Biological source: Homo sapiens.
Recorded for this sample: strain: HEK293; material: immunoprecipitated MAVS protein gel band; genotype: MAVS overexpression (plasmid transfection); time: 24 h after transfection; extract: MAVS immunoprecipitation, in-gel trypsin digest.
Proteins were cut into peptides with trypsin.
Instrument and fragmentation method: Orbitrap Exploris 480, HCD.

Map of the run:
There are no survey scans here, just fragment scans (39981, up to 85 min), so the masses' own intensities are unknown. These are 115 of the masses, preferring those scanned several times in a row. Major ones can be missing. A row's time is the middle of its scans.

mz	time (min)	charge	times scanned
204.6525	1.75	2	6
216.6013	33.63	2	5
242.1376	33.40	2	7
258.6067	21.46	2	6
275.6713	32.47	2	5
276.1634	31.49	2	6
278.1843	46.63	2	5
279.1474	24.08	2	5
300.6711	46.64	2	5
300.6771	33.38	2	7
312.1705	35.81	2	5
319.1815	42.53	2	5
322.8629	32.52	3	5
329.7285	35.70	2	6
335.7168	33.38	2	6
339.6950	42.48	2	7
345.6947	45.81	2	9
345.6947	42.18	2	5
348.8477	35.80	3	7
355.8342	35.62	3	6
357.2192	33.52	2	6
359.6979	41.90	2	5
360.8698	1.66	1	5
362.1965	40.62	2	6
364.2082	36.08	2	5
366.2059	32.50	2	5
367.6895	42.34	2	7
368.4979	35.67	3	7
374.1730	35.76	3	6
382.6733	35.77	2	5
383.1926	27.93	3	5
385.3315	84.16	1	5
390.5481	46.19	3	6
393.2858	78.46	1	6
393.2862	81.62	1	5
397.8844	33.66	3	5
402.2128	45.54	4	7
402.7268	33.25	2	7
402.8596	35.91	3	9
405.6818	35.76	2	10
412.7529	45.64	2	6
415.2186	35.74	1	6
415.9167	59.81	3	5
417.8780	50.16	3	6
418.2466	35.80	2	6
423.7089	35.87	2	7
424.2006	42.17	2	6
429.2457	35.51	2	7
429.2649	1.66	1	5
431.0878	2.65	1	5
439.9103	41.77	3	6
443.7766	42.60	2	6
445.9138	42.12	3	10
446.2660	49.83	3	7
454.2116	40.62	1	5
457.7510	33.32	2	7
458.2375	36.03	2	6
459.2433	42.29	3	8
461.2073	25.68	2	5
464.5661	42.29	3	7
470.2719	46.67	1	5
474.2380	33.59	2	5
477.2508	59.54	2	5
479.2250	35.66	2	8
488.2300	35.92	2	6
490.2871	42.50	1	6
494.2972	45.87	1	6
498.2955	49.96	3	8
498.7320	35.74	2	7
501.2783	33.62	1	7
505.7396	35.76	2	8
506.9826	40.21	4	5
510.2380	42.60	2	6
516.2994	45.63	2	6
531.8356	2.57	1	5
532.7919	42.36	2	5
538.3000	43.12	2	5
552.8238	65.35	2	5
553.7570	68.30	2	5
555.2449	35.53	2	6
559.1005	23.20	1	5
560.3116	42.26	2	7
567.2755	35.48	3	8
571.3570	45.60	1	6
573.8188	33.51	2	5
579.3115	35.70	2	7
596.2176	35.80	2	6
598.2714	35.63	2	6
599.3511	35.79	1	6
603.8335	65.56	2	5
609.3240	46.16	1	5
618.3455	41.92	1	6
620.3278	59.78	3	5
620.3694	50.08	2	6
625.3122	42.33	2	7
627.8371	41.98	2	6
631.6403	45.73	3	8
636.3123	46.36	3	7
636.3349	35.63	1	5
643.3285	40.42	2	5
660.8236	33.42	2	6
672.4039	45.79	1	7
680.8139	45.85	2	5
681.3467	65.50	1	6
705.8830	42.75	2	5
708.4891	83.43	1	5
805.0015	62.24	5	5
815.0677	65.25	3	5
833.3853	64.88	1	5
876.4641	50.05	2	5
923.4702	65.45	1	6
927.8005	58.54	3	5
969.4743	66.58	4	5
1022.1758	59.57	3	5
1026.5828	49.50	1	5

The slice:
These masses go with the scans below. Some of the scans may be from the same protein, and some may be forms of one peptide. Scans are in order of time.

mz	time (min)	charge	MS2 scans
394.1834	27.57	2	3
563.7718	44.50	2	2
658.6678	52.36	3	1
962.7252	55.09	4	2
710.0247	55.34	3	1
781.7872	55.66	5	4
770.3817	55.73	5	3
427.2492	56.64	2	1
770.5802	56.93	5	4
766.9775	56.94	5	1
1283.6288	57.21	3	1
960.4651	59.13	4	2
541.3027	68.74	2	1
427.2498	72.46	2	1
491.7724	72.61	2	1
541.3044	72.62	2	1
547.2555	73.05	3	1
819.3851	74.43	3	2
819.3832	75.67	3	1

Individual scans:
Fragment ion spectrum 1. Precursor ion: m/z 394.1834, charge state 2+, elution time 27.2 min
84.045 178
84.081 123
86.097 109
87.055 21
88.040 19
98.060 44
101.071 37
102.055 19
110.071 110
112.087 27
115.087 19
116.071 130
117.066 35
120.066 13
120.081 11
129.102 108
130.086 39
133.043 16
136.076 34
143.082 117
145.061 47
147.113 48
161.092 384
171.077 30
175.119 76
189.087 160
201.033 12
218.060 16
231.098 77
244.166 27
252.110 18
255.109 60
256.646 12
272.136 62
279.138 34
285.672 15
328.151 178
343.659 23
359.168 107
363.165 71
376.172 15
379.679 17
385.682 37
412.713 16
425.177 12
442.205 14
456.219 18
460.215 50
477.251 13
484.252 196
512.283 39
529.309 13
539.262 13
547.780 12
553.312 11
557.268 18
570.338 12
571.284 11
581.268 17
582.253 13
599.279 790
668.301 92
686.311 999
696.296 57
First choice: TSDRPPD (near certain, 99%)
Source protein: Mitochondrial antiviral-signaling protein (MAVS, Q7Z434)
Ions assigned: y6 = 686.311, y5 = 599.279, a2 = 161.092, y4 = 484.252, y3 = 328.151, b2 = 189.087, int SDR = 359.168, y6-H2O = 668.301, y2 = 231.098, int DR = 272.136, b4 = 460.215, b5++ = 279.138, b2-H2O = 171.077, immonium R-NH3 = 112.087, y6++ = 343.659, immonium D = 88.040, b5 = 557.268, int SDRP = 456.219, y5-H2O = 581.268, b4-H2O = 442.205, b5-H2O = 539.262, y5-NH3 = 582.253

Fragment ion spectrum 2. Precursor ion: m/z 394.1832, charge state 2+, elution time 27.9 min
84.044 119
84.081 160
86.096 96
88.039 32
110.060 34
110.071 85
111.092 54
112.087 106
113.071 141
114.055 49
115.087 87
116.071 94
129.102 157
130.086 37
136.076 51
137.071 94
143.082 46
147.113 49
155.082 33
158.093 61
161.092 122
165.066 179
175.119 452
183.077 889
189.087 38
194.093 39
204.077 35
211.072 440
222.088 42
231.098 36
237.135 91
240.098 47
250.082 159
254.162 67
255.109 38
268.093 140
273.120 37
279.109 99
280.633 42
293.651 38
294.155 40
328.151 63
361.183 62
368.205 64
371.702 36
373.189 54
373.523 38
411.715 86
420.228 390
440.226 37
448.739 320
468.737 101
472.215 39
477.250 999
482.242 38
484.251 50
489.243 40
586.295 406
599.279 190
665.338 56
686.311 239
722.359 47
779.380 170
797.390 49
Same precursor as scan 1. Shared peaks include that scan's b2, y2, y3, y4, y5 and y6.
First choice: TSDRPPD (very likely, 85%); or something else (long shot, 15%)
Source protein: Mitochondrial antiviral-signaling protein (MAVS, Q7Z434)
Ions assigned: y6 = 686.311, y5 = 599.279, a2 = 161.092, immonium R-NH3 = 112.087, y3 = 328.151, y4 = 484.251, b2 = 189.087, y2 = 231.098, immonium D = 88.039

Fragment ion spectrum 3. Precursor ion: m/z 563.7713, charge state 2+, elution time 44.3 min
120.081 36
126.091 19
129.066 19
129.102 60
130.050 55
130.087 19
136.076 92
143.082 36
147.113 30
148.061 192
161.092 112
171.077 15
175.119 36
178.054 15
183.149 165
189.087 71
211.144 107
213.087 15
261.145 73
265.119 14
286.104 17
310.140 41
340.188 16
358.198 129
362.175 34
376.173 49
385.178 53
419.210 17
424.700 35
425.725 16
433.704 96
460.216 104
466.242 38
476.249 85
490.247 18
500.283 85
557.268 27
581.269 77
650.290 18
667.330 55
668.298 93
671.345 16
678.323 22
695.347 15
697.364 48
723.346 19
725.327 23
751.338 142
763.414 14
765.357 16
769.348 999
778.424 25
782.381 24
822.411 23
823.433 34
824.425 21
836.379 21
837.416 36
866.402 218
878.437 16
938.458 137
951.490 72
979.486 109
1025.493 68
Against scan 1, the neutral mass is about 339.18 Da heavier. Recurring here: that scan's b2, b4 and b5. Moved by the same mass: that scan's y3 to 667.330 (y6 here), y4 to 823.433 (y7 here), y5 to 938.458 (y8 here), y6 to 1025.493 (y9 here).
First choice: TSDRPPDPLE (near certain, 99%)
Source protein: Mitochondrial antiviral-signaling protein (MAVS, Q7Z434)
Ions assigned: b7 = 769.348, b8 = 866.402, y1 = 148.061, int PL-CO = 183.149, b7-H2O = 751.338, y8 = 938.458, y3 = 358.198, a2 = 161.092, b9 = 979.486, int PL = 211.144, b4 = 460.216, b8++ = 433.704, y2 = 261.145, a9 = 951.490, b2 = 189.087, y9 = 1025.493, y1-H2O = 130.050, y6 = 667.330, b7++ = 385.178, b7-H2O++ = 376.173, int PPD = 310.140, int DRPP = 466.242, b8-H2O++ = 424.700, y7 = 823.433, b5 = 557.268, b9++ = 490.247, b3-H2O = 286.104, y3-H2O = 340.188, b2-H2O = 171.077, int PD = 213.087

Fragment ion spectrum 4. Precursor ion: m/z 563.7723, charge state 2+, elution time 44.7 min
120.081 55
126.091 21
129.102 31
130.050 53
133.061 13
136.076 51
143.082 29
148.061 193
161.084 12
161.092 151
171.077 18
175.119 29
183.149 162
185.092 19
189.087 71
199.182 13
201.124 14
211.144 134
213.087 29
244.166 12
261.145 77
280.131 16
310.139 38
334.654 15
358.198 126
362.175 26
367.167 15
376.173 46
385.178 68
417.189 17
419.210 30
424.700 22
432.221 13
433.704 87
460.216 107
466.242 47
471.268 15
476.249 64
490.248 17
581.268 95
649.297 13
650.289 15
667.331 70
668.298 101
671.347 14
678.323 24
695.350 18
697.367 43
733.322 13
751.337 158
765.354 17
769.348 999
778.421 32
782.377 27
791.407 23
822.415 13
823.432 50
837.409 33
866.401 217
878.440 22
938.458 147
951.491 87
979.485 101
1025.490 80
Same precursor as scan 3 and at about the same time. Recurring here: scan 3's b9++, y1, y2, y3, y6, y7, y8 and y9.
First choice: TSDRPPDPLE (near certain, 99%)
Source protein: Mitochondrial antiviral-signaling protein (MAVS, Q7Z434)
Ions assigned: b7 = 769.348, b8 = 866.401, y1 = 148.061, int PL-CO = 183.149, b7-H2O = 751.337, a2 = 161.092, y8 = 938.458, int PL = 211.144, y3 = 358.198, b4 = 460.216, b9 = 979.485, a9 = 951.491, b8++ = 433.704, y9 = 1025.490, y2 = 261.145, b2 = 189.087, y6 = 667.331, b7++ = 385.178, y1-H2O = 130.050, y7 = 823.432, int DRPP = 466.242, b7-H2O++ = 376.173, int PPD = 310.139, int PD = 213.087, b8-H2O++ = 424.700, int PD-CO = 185.092, b2-H2O = 171.077, b9++ = 490.248, a4 = 432.221

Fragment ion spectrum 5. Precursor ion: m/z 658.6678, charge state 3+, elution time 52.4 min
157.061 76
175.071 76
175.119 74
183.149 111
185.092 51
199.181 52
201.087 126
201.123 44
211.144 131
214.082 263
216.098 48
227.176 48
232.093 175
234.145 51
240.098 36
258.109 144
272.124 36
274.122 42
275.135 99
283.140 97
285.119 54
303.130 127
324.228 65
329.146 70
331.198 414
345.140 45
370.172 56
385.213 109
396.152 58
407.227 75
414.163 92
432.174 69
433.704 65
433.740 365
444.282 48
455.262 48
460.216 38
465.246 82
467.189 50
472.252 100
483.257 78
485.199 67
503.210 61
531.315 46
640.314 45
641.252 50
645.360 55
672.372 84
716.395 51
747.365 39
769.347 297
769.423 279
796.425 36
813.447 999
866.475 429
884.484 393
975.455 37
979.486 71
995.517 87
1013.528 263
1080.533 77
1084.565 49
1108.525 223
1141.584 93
Compared with scan 4, this peptide measures about 847.45 Da heavier. Recurring here: scan 4's b4, b7, b8++ and b9. Moved by the same mass: scan 4's y1 to 995.517 (y9 here).
First choice: TSDRPPDPLEPPSLPAER (near certain, 99%)
Source protein: Mitochondrial antiviral-signaling protein (MAVS, Q7Z434)
Ions assigned: y8 = 866.475, y8++ = 433.740, b7 = 769.347, y7 = 769.423, b10 = 1108.525, y7++ = 385.213, y4 = 472.252, y9 = 995.517, y6 = 672.372, a10 = 1080.533, y1 = 175.119, b9 = 979.486, b8++ = 433.704, b4 = 460.216

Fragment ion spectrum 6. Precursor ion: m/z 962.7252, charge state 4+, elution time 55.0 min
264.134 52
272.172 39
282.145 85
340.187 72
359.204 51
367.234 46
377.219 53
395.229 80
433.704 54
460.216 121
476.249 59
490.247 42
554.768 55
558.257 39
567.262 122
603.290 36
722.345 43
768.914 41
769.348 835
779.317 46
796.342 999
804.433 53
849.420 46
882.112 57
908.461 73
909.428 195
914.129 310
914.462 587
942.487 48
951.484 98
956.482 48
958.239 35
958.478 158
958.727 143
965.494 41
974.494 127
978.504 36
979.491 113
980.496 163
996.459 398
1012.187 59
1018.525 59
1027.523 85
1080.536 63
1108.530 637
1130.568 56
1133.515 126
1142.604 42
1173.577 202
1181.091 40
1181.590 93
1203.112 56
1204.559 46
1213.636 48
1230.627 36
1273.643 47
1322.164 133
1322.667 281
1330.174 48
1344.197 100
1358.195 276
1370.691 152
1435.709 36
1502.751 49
Compared with scan 5, the neutral mass is about 1873.89 Da heavier. Shared peaks include scan 5's b4, b7, b8++, b9 and b10. Shifted by that mass, divided by the ion's charge: that scan's y7++ to 1322.164 (y25++ here), y8++ to 1370.691 (y26++ here).
First choice: TSDRPPDPLEPPSLPAERPGPPTPAAAHSIPYNSC(cam)R (very likely, 90%)
Source protein: Mitochondrial antiviral-signaling protein (MAVS, Q7Z434)
Ions assigned: y6 = 796.342, b7 = 769.348, b10 = 1108.530, y26+++ isotope = 914.462, y8 = 996.459, y26+++ = 914.129, b26++ = 1322.667, b27++ = 1358.195, y22++ = 1173.577, y7 = 909.428, b29+++ = 980.496, precursor-NH3++++ = 958.478, y26++ = 1370.691, precursor-NH3++++ isotope = 958.727, y25++ = 1322.164, y9 = 1133.515, y9++ = 567.262, b4 = 460.216, b9 = 979.491, b28+++ = 951.484, int PPS = 282.145, int PPSL = 395.229, int PLE = 340.187, y20-H2O++ = 1080.536, b26+++ = 882.112, b23++ = 1203.112, b10++ = 554.768, b8++ = 433.704, int PPS-H2O = 264.134, b14 = 1502.751, y24++ = 1273.643, y10 = 1204.559, y24+++ = 849.420, y6-NH3 = 779.317, y13++ = 722.345, b9++ = 490.247, y9-H2O++ = 558.257, b18++ = 978.504, b11++ = 603.290

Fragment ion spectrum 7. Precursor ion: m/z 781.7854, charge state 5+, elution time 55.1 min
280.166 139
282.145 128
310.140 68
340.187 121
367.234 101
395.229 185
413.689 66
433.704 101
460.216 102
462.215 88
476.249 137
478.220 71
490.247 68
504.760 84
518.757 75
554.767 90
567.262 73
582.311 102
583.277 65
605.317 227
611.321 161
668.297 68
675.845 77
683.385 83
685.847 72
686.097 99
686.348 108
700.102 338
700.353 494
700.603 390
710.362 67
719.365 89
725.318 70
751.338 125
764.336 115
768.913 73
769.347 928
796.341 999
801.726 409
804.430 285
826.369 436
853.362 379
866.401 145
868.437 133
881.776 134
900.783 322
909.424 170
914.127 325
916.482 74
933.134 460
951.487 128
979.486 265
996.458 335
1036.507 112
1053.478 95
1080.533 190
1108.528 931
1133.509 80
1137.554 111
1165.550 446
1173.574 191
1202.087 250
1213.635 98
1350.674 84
First choice: TSDRPPDPLEPPSLPAE(cam)RPGPPTPAAAHSIPYNSC(cam)R (long shot, 25%); or TSDRPPDPLE(cam)PPSLPAERPGPPTPAAAHSIPYNSC(cam)R (long shot, 5%); or something else (likely, 70%)
The fragments leave the site open.
Source protein: Mitochondrial antiviral-signaling protein (MAVS, Q7Z434), if the peptide is right
Ions assigned (best match): y6 = 796.341, b10 = 1108.528, b7 = 769.347, y26+++ = 933.134, y22+++ = 801.726, y8 = 996.458, y25+++ = 900.783, b9 = 979.486, y22++ = 1202.087, a10 = 1080.533, int PPSL = 395.229, y7 = 909.424, b8 = 866.401, y24+++ = 868.437, int PPS = 282.145, a9 = 951.487, b7-H2O = 751.338, int PLE = 340.187, b4 = 460.216, b8++ = 433.704, b10++ = 554.767, y25++ = 1350.674, y9 = 1133.509, y9++ = 567.262, int PPD = 310.140, b9++ = 490.247

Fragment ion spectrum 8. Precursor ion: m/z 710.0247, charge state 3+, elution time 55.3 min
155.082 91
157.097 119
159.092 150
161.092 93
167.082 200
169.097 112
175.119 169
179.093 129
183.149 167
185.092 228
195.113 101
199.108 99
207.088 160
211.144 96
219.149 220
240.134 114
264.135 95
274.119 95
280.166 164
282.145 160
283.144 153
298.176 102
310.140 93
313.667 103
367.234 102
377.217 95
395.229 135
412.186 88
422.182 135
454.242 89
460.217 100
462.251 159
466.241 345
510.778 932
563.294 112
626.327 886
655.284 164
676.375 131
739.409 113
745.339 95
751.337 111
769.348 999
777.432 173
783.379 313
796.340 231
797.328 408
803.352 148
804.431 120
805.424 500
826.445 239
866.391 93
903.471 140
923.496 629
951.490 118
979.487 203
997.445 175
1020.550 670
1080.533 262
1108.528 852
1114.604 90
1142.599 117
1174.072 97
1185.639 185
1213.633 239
Compared with scan 5, the neutral mass is about 154.07 Da heavier. Recurring here: that scan's b4, b7, b9 and b10. Shifted by that mass, divided by the ion's charge: scan 5's y4 to 626.327 (y6 here), y6 to 826.445 (y8 here), y7 to 923.496 (y9 here), y7++ to 462.251 (y9++ here), y8 to 1020.550 (y10 here).
First choice: TSDRPPDPLEPPSLPAERPG (very likely, 90%)
Source protein: Mitochondrial antiviral-signaling protein (MAVS, Q7Z434)
Ions assigned: b7 = 769.348, y10++ = 510.778, y6 = 626.327, b10 = 1108.528, y10 = 1020.550, y9 = 923.496, int DRPP = 466.241, a10 = 1080.533, y8 = 826.445, int PS = 185.092, b9 = 979.487, int PS-H2O = 167.082, int PL-CO = 183.149, int PSL-H2O = 280.166, int PPS = 282.145, y9++ = 462.251, int PPSL = 395.229, int PS-CO = 157.097, a9 = 951.490, y7 = 739.409, int PA = 169.097, b7-H2O = 751.337, y6++ = 313.667, int PSL = 298.176, int PP = 195.113, b4 = 460.217, int PL = 211.144, int PPS-H2O = 264.135, int PPD = 310.140, a2 = 161.092, y2-H2O = 155.082, int PAER = 454.242

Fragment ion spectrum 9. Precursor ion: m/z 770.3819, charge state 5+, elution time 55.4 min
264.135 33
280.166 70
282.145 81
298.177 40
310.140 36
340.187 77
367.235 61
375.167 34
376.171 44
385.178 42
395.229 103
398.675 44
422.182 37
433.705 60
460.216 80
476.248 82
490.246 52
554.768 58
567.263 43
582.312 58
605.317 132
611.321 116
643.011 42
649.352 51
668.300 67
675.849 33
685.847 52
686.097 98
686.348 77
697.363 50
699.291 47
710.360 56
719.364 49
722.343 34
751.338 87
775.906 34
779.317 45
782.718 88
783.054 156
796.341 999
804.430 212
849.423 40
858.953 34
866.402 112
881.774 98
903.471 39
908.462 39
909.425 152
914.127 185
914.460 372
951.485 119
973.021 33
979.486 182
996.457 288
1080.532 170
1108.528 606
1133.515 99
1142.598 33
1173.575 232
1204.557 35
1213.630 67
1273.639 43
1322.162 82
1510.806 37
Same neutral mass as scan 6, at another charge and at about the same time. The peaks in common include that scan's y9++, y10, y13++, y22++, y24++, y24+++, y25++ and y26+++.
First choice: TSDRPPDPLEPPSLPAERPGPPTPAAAHSIPYNSC(cam)R (very likely, 90%)
Source protein: Mitochondrial antiviral-signaling protein (MAVS, Q7Z434)
Ions assigned: y6 = 796.341, b10 = 1108.528, y26+++ isotope = 914.460, y8 = 996.457, y22++ = 1173.575, y26+++ = 914.127, b9 = 979.486, y20-H2O++ = 1080.532, y22+++ isotope = 783.054, y7 = 909.425, b28+++ = 951.485, b8 = 866.402, int PPSL = 395.229, y9 = 1133.515, y25+++ = 881.774, y22+++ = 782.718, b7-H2O = 751.338, y25++ = 1322.162, int PPS = 282.145, b4 = 460.216, int PLE = 340.187, int PSL-H2O = 280.166, b8++ = 433.705, b10++ = 554.768, b9++ = 490.246, y5 = 699.291, y6-NH3 = 779.317, y6++ = 398.675, b7-H2O++ = 376.171, y9++ = 567.263, y24++ = 1273.639, b7++ = 385.178, y24+++ = 849.423, int PSL = 298.177, y3 = 422.182, int PPD = 310.140, y10 = 1204.557, int PYN = 375.167, y13++ = 722.343, int PPS-H2O = 264.135

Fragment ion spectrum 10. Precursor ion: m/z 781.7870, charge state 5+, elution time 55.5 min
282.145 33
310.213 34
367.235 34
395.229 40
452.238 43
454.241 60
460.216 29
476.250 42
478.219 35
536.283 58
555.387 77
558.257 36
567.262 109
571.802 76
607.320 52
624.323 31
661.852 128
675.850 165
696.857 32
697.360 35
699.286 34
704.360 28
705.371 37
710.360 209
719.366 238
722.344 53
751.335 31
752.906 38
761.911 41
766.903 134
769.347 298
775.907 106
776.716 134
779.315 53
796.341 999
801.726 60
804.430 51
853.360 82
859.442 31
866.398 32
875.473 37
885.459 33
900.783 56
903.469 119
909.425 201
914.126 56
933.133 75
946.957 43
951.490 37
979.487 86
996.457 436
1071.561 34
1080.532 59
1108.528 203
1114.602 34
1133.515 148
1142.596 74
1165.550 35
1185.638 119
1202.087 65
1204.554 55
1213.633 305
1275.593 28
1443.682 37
First choice: TSDRPPDPLEPPSLPAE(cam)RPGPPTPAAAHSIPYNSC(cam)R (long shot, 35%); or something else (likely, 65%)
Source protein: Mitochondrial antiviral-signaling protein (MAVS, Q7Z434), if the peptide is right
Ions assigned: y6 = 796.341, y8 = 996.457, b7 = 769.347, b10 = 1108.528, y7 = 909.425, y9 = 1133.515, y9++ = 567.262, b9 = 979.487, y26+++ = 933.133, y22++ = 1202.087, y22+++ = 801.726, a10 = 1080.532, y25+++ = 900.783, y10 = 1204.554, y13++ = 722.344, y6-NH3 = 779.315, y18++ = 946.957, int PPSL = 395.229, a9 = 951.490, y13 = 1443.682, y9-H2O++ = 558.257, y5 = 699.286, int PPS = 282.145, b8 = 866.398, b7-H2O = 751.335, b4 = 460.216, y11 = 1275.593

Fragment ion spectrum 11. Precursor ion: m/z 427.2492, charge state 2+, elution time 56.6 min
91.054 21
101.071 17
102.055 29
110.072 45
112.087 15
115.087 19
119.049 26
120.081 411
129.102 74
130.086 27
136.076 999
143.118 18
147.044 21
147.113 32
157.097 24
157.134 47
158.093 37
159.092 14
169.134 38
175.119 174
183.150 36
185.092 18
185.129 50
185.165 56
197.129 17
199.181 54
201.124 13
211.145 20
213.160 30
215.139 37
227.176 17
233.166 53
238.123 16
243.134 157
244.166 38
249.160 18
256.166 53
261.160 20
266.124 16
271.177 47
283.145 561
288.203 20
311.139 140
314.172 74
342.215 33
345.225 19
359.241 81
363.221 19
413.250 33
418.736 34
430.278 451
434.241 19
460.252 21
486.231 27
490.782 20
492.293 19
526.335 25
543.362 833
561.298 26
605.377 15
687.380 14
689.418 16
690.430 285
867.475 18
First choice: YFIAALR (near certain, 99%)
Source protein: Mitochondrial antiviral-signaling protein (MAVS, Q7Z434)
Ions assigned: immonium Y = 136.076, y5 = 543.362, a2 = 283.145, y4 = 430.278, immonium F = 120.081, y6 = 690.430, y1 = 175.119, b2 = 311.139, y3 = 359.241, int FI-CO = 233.166, int IAA = 256.166, int IA = 185.129, y2-NH3 = 271.177, int IA-CO = 157.134, y1-NH3 = 158.093, precursor-NH3++ = 418.736, y4-NH3 = 413.250, y3-NH3 = 342.215, y5-NH3 = 526.335, y2 = 288.203, int FI = 261.160, immonium R-NH3 = 112.087

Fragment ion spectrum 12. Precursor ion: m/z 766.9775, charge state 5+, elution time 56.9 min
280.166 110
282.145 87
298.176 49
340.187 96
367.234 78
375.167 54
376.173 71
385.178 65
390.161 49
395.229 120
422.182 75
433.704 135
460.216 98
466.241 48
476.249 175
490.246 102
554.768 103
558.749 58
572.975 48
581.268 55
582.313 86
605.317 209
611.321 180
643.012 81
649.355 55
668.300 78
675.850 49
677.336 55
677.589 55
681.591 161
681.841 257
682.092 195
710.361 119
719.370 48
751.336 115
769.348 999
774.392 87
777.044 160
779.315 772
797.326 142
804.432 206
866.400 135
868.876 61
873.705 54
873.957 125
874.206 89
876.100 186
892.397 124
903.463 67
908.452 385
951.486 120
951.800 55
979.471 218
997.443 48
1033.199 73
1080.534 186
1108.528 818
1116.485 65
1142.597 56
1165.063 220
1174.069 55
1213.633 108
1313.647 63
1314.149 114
First choice: TSDRPPDPLEPPSLPAERPGPPTPAAAHSIPYN(-nh3)SC(cam)R (toss-up, 40%); or something else (toss-up, 60%)
Source protein: Mitochondrial antiviral-signaling protein (MAVS, Q7Z434), if the peptide is right
Ions assigned: b7 = 769.348, b10 = 1108.528, y6 = 779.315, y26+++ = 908.452, y22++ = 1165.063, a10 = 1080.534, y25+++ = 876.100, y22+++ = 777.044, b8++ = 433.704, b8 = 866.400, y7 = 892.397, b28+++ = 951.486, int PPSL = 395.229, b7-H2O = 751.336, b26-NH3++ = 1314.149, int PSL-H2O = 280.166, b10++ = 554.768, b9++ = 490.246, b4 = 460.216, int PLE = 340.187, int PPS = 282.145, y3 = 422.182, b7-H2O++ = 376.173, y9 = 1116.485, b7++ = 385.178, y25++ = 1313.647, y9++ = 558.749, y6++ = 390.161, int PSL = 298.176, int DRPP = 466.241

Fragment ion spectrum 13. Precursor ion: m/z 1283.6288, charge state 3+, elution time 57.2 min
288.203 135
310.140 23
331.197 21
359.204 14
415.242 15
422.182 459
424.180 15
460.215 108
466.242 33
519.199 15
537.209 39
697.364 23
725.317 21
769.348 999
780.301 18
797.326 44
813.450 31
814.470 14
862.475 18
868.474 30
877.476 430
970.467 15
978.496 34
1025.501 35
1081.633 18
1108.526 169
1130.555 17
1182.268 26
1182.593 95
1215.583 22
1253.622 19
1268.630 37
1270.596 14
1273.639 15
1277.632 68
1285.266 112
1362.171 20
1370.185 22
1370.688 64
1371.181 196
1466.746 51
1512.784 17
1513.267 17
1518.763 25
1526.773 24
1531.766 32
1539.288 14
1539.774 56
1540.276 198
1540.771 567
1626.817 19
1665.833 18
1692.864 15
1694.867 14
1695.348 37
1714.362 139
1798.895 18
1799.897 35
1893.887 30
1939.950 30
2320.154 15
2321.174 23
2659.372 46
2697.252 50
Against scan 9, the neutral mass is about 0.99 Da heavier. Shared peaks include scan 9's b4, b10 and y3. Shifted by that mass: that scan's y6 to 797.326.
First choice: TSDRPPDPLEPPSLPAERPGPPTPAAAHSIPYN(deam)SC(cam)R (toss-up, 60%); or something else (toss-up, 40%)
Source protein: Mitochondrial antiviral-signaling protein (MAVS, Q7Z434), if the peptide is right
Ions assigned: b7 = 769.348, y29++ = 1540.771, y3 = 422.182, y26++ = 1371.181, b10 = 1108.526, b33++ = 1714.362, b4 = 460.215, y33+++ = 1182.593, precursor-H2O+++ = 1277.632, y6 = 797.326, y4 = 537.209, y32++ = 1695.348, y19++ = 1025.501, b17 = 1799.897, b18++ = 978.496, int DRPP = 466.242, y29-H2O++ = 1531.766, y18 = 1893.887, b30++ = 1526.773, int PPD = 310.140, y26-H2O++ = 1362.171, y6-NH3 = 780.301, y4-H2O = 519.199

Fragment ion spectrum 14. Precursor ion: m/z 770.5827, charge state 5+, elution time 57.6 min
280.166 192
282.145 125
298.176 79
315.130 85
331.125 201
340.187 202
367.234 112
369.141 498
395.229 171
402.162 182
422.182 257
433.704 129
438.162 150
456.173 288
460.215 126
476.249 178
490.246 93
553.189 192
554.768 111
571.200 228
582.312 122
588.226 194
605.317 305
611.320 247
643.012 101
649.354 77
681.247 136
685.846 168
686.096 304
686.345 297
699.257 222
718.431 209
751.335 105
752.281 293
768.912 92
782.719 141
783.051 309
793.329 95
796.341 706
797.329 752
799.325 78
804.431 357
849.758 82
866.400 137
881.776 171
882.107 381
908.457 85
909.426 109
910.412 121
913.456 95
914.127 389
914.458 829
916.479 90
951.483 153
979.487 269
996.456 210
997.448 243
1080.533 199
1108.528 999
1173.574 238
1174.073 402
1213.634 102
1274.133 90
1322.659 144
First choice: TSDRPPDPLEPPSLPAERPGPPTPAAAHSIPYNSC(cam)R via the M+1 peak (likely, 80%); or something else (long shot, 20%)
Source protein: Mitochondrial antiviral-signaling protein (MAVS, Q7Z434), if the peptide is right
Ions assigned: b10 = 1108.528, y26+++ isotope = 914.458, y6 = 796.341, y22++ isotope = 1174.073, y26+++ = 914.127, y25+++ isotope = 882.107, y22+++ isotope = 783.051, b9 = 979.487, y3 = 422.182, y22++ = 1173.574, y8 = 996.456, int PLE = 340.187, y20-H2O++ = 1080.533, int PSL-H2O = 280.166, int PPSL = 395.229, y25+++ = 881.776, b28+++ = 951.483, y22+++ = 782.719, b8 = 866.400, b8++ = 433.704, b4 = 460.215, int PPS = 282.145, b10++ = 554.768, y7 = 909.426, b7-H2O = 751.335, b9++ = 490.246, int PSL = 298.176

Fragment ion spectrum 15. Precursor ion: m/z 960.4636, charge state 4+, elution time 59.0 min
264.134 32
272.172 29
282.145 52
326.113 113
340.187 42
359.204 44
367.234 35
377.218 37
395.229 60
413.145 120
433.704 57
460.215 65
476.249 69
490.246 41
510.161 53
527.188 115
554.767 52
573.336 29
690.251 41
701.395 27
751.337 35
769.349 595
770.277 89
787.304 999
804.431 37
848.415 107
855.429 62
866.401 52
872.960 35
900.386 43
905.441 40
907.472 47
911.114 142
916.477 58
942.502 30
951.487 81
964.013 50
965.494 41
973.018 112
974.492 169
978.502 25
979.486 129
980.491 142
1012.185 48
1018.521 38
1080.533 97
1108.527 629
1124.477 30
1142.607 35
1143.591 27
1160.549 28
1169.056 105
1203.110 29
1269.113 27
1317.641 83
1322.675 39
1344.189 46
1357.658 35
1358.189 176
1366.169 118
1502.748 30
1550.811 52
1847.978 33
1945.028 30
Against scan 6, the neutral mass is about 9.05 Da lighter. Recurring here: scan 6's b10++, b14, b18++, b23++, b26++, b27++, b28+++ and b29+++. Moved by the same mass, divided by the ion's charge: scan 6's y6 to 787.304, y7 to 900.386, y9 to 1124.477, y22++ to 1169.056, y24++ to 1269.113.
First choice: TSDRPPDPLEPPSLPAERPGPPTPAAAHSIPYNSC(triox)R (very likely, 85%); or something else (long shot, 15%)
Source protein: Mitochondrial antiviral-signaling protein (MAVS, Q7Z434)
Ions assigned: y6 = 787.304, b10 = 1108.527, b7 = 769.349, b27++ = 1358.189, y26+++ = 911.114, b29+++ = 980.491, b9 = 979.486, y3 = 413.145, y26++ = 1366.169, y4 = 527.188, y2 = 326.113, y22++ = 1169.056, a10 = 1080.533, y6-NH3 = 770.277, y25++ = 1317.641, b28+++ = 951.487, b4 = 460.215, int PPSL = 395.229, b8++ = 433.704, y4-NH3 = 510.161, int PPS = 282.145, b8 = 866.401, b10++ = 554.767, y7 = 900.386, int PLE = 340.187, y5 = 690.251, b9++ = 490.246, b26++ = 1322.675, y26-NH3++ = 1357.658, b7-H2O = 751.337, int PPS-H2O = 264.134, b14 = 1502.748, y9 = 1124.477, b23++ = 1203.110, y22-NH3++ = 1160.549, y24++ = 1269.113, b18++ = 978.502

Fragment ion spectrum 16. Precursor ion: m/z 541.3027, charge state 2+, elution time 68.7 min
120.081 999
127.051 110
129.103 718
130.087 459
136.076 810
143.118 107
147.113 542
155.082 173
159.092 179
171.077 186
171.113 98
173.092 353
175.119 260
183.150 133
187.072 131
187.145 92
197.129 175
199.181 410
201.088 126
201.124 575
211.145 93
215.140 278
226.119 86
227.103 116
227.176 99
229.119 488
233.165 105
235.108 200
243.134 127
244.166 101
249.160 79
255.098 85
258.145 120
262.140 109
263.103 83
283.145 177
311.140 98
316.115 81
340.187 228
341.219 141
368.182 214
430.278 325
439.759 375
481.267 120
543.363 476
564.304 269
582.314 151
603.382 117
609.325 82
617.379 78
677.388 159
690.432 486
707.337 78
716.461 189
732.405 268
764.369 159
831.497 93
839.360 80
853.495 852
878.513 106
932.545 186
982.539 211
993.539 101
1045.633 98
Relative to scan 11, this peptide measures about 228.11 Da heavier. Shared peaks include that scan's y1, y4, y5 and y6.
First choice: VEYFIAALR (near certain, 99%)
Source protein: Mitochondrial antiviral-signaling protein (MAVS, Q7Z434)
Ions assigned: immonium F = 120.081, y7 = 853.495, immonium Y = 136.076, a2 = 201.124, b2 = 229.119, y6 = 690.432, y5 = 543.363, y4 = 430.278, y1 = 175.119, y8 = 982.539

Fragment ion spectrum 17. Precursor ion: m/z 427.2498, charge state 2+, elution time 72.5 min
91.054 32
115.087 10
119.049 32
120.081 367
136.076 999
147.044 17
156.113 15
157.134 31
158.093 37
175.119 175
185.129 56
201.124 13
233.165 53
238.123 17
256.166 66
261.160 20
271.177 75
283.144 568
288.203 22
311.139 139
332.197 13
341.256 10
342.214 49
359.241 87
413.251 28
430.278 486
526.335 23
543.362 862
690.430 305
The same precursor as scan 11, but 16 min later. Shared peaks include that scan's b2, y1, y2, y3, y4, y5 and y6.
First choice: YFIAALR (near certain, 99%)
Source protein: Mitochondrial antiviral-signaling protein (MAVS, Q7Z434)
Ions assigned: immonium Y = 136.076, y5 = 543.362, a2 = 283.144, y4 = 430.278, immonium F = 120.081, y6 = 690.430, y1 = 175.119, b2 = 311.139, y3 = 359.241, y2-NH3 = 271.177, int IAA = 256.166, int IA = 185.129, int FI-CO = 233.165, y3-NH3 = 342.214, y1-NH3 = 158.093, int IA-CO = 157.134, y4-NH3 = 413.251, y5-NH3 = 526.335, y2 = 288.203, int FI = 261.160, int FIA = 332.197

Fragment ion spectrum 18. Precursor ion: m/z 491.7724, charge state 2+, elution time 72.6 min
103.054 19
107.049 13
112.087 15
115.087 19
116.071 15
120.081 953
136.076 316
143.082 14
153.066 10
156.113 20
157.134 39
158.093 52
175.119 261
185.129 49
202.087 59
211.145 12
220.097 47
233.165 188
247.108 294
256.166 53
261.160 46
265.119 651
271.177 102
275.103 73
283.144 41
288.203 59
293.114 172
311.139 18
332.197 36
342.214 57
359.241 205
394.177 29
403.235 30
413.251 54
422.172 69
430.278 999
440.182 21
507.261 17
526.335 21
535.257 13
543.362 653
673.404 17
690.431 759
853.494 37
Compared with scan 16, the neutral mass is about 99.06 Da lighter. The peaks in common include that scan's y1, y4, y5, y6 and y7.
First choice: EYFIAALR (near certain, 99%)
Source protein: Mitochondrial antiviral-signaling protein (MAVS, Q7Z434)
Ions assigned: y4 = 430.278, immonium F = 120.081, y6 = 690.431, y5 = 543.362, a2 = 265.119, immonium Y = 136.076, y1 = 175.119, y3 = 359.241, int FI-CO = 233.165, b2 = 293.114, y2-NH3 = 271.177, b2-H2O = 275.103, b3-H2O = 422.172, y2 = 288.203, y3-NH3 = 342.214, y4-NH3 = 413.251, int IAA = 256.166, y1-NH3 = 158.093, int IA = 185.129, int FI = 261.160, int YF-CO = 283.144, int IA-CO = 157.134, y7 = 853.494, int FIA = 332.197, int FIAA = 403.235, b3 = 440.182, y5-NH3 = 526.335, int AA-CO = 115.087, int YF = 311.139, y6-NH3 = 673.404, immonium R-NH3 = 112.087, int AA = 143.082, b4-H2O = 535.257

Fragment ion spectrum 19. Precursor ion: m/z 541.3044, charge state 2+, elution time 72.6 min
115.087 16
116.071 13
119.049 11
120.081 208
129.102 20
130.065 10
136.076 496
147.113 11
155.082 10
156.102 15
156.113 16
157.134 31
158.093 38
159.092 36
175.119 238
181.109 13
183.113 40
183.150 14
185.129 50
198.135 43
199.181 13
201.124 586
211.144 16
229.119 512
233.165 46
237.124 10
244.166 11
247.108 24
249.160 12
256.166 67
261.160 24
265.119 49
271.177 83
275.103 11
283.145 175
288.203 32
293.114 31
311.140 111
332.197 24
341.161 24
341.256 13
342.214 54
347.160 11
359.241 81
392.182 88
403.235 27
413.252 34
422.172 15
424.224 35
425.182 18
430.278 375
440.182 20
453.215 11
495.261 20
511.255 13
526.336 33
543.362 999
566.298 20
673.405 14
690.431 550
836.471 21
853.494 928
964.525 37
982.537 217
The same precursor as scan 16, but 4 min later. Shared peaks include that scan's b2, y1, y4, y5, y6, y7 and y8.
First choice: VEYFIAALR (near certain, 99%)
Source protein: Mitochondrial antiviral-signaling protein (MAVS, Q7Z434)
Ions assigned: y5 = 543.362, y7 = 853.494, a2 = 201.124, y6 = 690.431, b2 = 229.119, immonium Y = 136.076, y4 = 430.278, y1 = 175.119, y8 = 982.537, immonium F = 120.081, int YF-CO = 283.145, int YF = 311.140, b3 = 392.182, y2-NH3 = 271.177, y3 = 359.241, int IAA = 256.166, y3-NH3 = 342.214, int IA = 185.129, int EY-CO = 265.119, int FI-CO = 233.165, y1-NH3 = 158.093, y8-H2O = 964.525, int YFI = 424.224, y4-NH3 = 413.252, y5-NH3 = 526.336, y2 = 288.203, int EY = 293.114, int IA-CO = 157.134, int FIAA = 403.235, int FI = 261.160, int FIA = 332.197, y7-NH3 = 836.471, int EYF = 440.182, int YFIA = 495.261, int EYF-H2O = 422.172, y6-NH3 = 673.405, int EY-H2O = 275.103

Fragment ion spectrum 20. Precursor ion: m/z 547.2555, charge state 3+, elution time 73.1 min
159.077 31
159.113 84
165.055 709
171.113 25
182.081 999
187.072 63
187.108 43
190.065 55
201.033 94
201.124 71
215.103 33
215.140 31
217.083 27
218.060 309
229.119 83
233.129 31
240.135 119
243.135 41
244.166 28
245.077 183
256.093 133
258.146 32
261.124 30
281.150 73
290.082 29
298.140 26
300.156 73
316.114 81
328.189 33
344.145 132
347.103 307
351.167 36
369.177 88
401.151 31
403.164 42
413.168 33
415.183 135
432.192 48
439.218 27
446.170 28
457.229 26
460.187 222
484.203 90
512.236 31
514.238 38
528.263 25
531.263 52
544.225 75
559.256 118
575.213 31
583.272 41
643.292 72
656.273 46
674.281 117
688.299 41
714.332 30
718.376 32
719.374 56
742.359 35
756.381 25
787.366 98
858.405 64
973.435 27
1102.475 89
First choice: GC(cam)ELVDLADEVASVY (near certain, 99%)
Source protein: Mitochondrial antiviral-signaling protein (MAVS, Q7Z434)
Ions assigned: y1 = 182.081, b2 = 218.060, b3 = 347.103, b4 = 460.187, int DE = 245.077, int DLAD = 415.183, int DEV = 344.145, int VAS-H2O = 240.135, b5 = 559.256, b6 = 674.281, b7 = 787.366, b10 = 1102.475, int SV-CO = 159.113, int DL = 229.119, int ADE = 316.114, int DLA = 300.156, y2 = 281.150, int DL-CO = 201.124, b8 = 858.405, int AD = 187.072, a2 = 190.065, a5 = 531.263, a4 = 432.192, b6-H2O = 656.273, int SV = 187.108, int C(cam)EL = 403.164, int EL = 243.135, int LVD = 328.189, int VD = 215.103, int VAS = 258.146, int AS = 159.077, int EL-CO = 215.140, int C(cam)E = 290.082, y4 = 439.218, b9 = 973.435, int DE-CO = 217.083, int ELVD = 457.229, int VA = 171.113

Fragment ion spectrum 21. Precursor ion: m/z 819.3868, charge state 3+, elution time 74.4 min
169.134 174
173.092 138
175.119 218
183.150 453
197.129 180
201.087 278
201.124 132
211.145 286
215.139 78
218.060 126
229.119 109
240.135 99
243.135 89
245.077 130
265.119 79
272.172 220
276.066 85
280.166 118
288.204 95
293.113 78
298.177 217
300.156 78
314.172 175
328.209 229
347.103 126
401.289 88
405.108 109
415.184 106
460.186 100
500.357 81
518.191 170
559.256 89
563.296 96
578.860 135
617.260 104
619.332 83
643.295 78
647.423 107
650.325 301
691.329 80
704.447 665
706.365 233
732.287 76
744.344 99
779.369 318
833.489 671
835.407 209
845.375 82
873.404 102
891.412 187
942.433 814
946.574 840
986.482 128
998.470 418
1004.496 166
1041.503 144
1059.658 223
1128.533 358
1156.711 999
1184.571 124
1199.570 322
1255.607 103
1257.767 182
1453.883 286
First choice: unknown

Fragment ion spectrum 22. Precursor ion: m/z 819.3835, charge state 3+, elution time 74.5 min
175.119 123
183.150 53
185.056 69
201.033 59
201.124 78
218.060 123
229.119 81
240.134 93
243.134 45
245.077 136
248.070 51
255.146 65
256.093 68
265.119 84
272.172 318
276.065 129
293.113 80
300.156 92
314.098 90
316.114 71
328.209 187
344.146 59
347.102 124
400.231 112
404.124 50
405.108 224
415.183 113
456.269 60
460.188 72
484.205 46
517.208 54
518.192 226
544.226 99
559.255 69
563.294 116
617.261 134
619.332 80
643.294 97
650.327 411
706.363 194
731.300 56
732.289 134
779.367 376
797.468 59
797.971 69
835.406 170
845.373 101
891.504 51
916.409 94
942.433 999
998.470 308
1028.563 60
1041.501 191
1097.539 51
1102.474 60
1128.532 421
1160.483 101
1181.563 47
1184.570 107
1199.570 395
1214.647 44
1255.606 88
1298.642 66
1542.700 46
First choice: unassigned

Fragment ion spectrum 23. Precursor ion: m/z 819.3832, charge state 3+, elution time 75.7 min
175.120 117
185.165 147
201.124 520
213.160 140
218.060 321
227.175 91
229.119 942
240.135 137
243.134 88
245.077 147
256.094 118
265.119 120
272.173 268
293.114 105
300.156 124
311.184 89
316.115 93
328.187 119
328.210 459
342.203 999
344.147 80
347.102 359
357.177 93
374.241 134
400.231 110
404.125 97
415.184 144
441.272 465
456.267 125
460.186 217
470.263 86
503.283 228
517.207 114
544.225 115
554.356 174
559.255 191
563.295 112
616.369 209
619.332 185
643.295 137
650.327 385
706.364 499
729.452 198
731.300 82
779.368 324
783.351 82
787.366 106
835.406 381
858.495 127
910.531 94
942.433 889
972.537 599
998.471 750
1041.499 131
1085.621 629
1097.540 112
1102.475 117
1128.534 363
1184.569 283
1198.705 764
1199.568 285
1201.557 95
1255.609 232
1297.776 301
First choice: unknown

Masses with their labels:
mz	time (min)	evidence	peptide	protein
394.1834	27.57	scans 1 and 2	TSDRPPD	MAVS
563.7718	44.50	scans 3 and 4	TSDRPPDPLE	MAVS
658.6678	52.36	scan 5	TSDRPPDPLEPPSLPAER	MAVS
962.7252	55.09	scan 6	TSDRPPDPLEPPSLPAERPGPPTPAAAHSIPYNSC(cam)R	MAVS
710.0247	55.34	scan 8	TSDRPPDPLEPPSLPAERPG	MAVS
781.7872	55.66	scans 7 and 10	TSDRPPDPLEPPSLPAE(cam)RPGPPTPAAAHSIPYNSC(cam)R (only a guess)	MAVS, if the peptide is right
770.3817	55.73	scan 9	TSDRPPDPLEPPSLPAERPGPPTPAAAHSIPYNSC(cam)R	MAVS
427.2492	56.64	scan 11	YFIAALR	MAVS
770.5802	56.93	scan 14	TSDRPPDPLEPPSLPAERPGPPTPAAAHSIPYNSC(cam)R via the M+1 peak (uncertain)	MAVS, if the peptide is right
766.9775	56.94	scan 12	TSDRPPDPLEPPSLPAERPGPPTPAAAHSIPYN(-nh3)SC(cam)R (only a guess)	MAVS, if the peptide is right
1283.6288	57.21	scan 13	TSDRPPDPLEPPSLPAERPGPPTPAAAHSIPYN(deam)SC(cam)R (uncertain)	MAVS, if the peptide is right
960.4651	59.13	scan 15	TSDRPPDPLEPPSLPAERPGPPTPAAAHSIPYNSC(triox)R	MAVS
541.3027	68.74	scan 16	VEYFIAALR	MAVS
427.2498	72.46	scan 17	YFIAALR	MAVS
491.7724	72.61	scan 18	EYFIAALR	MAVS
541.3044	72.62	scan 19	VEYFIAALR	MAVS
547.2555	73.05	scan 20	GC(cam)ELVDLADEVASVY	MAVS
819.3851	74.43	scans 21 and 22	not assigned	-
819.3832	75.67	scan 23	not assigned	-

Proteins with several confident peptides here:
- Scans 1, 2, 3, 4, 5, 6, 8, 9, 11, 15, 16, 17, 18, 19 and 20: 9 peptides of Mitochondrial antiviral-signaling protein (MAVS, Q7Z434). These scans cover residues 69-92 and 99-134 of its 540 residues. Scans 7, 10, 12, 13 and 14 may belong here too.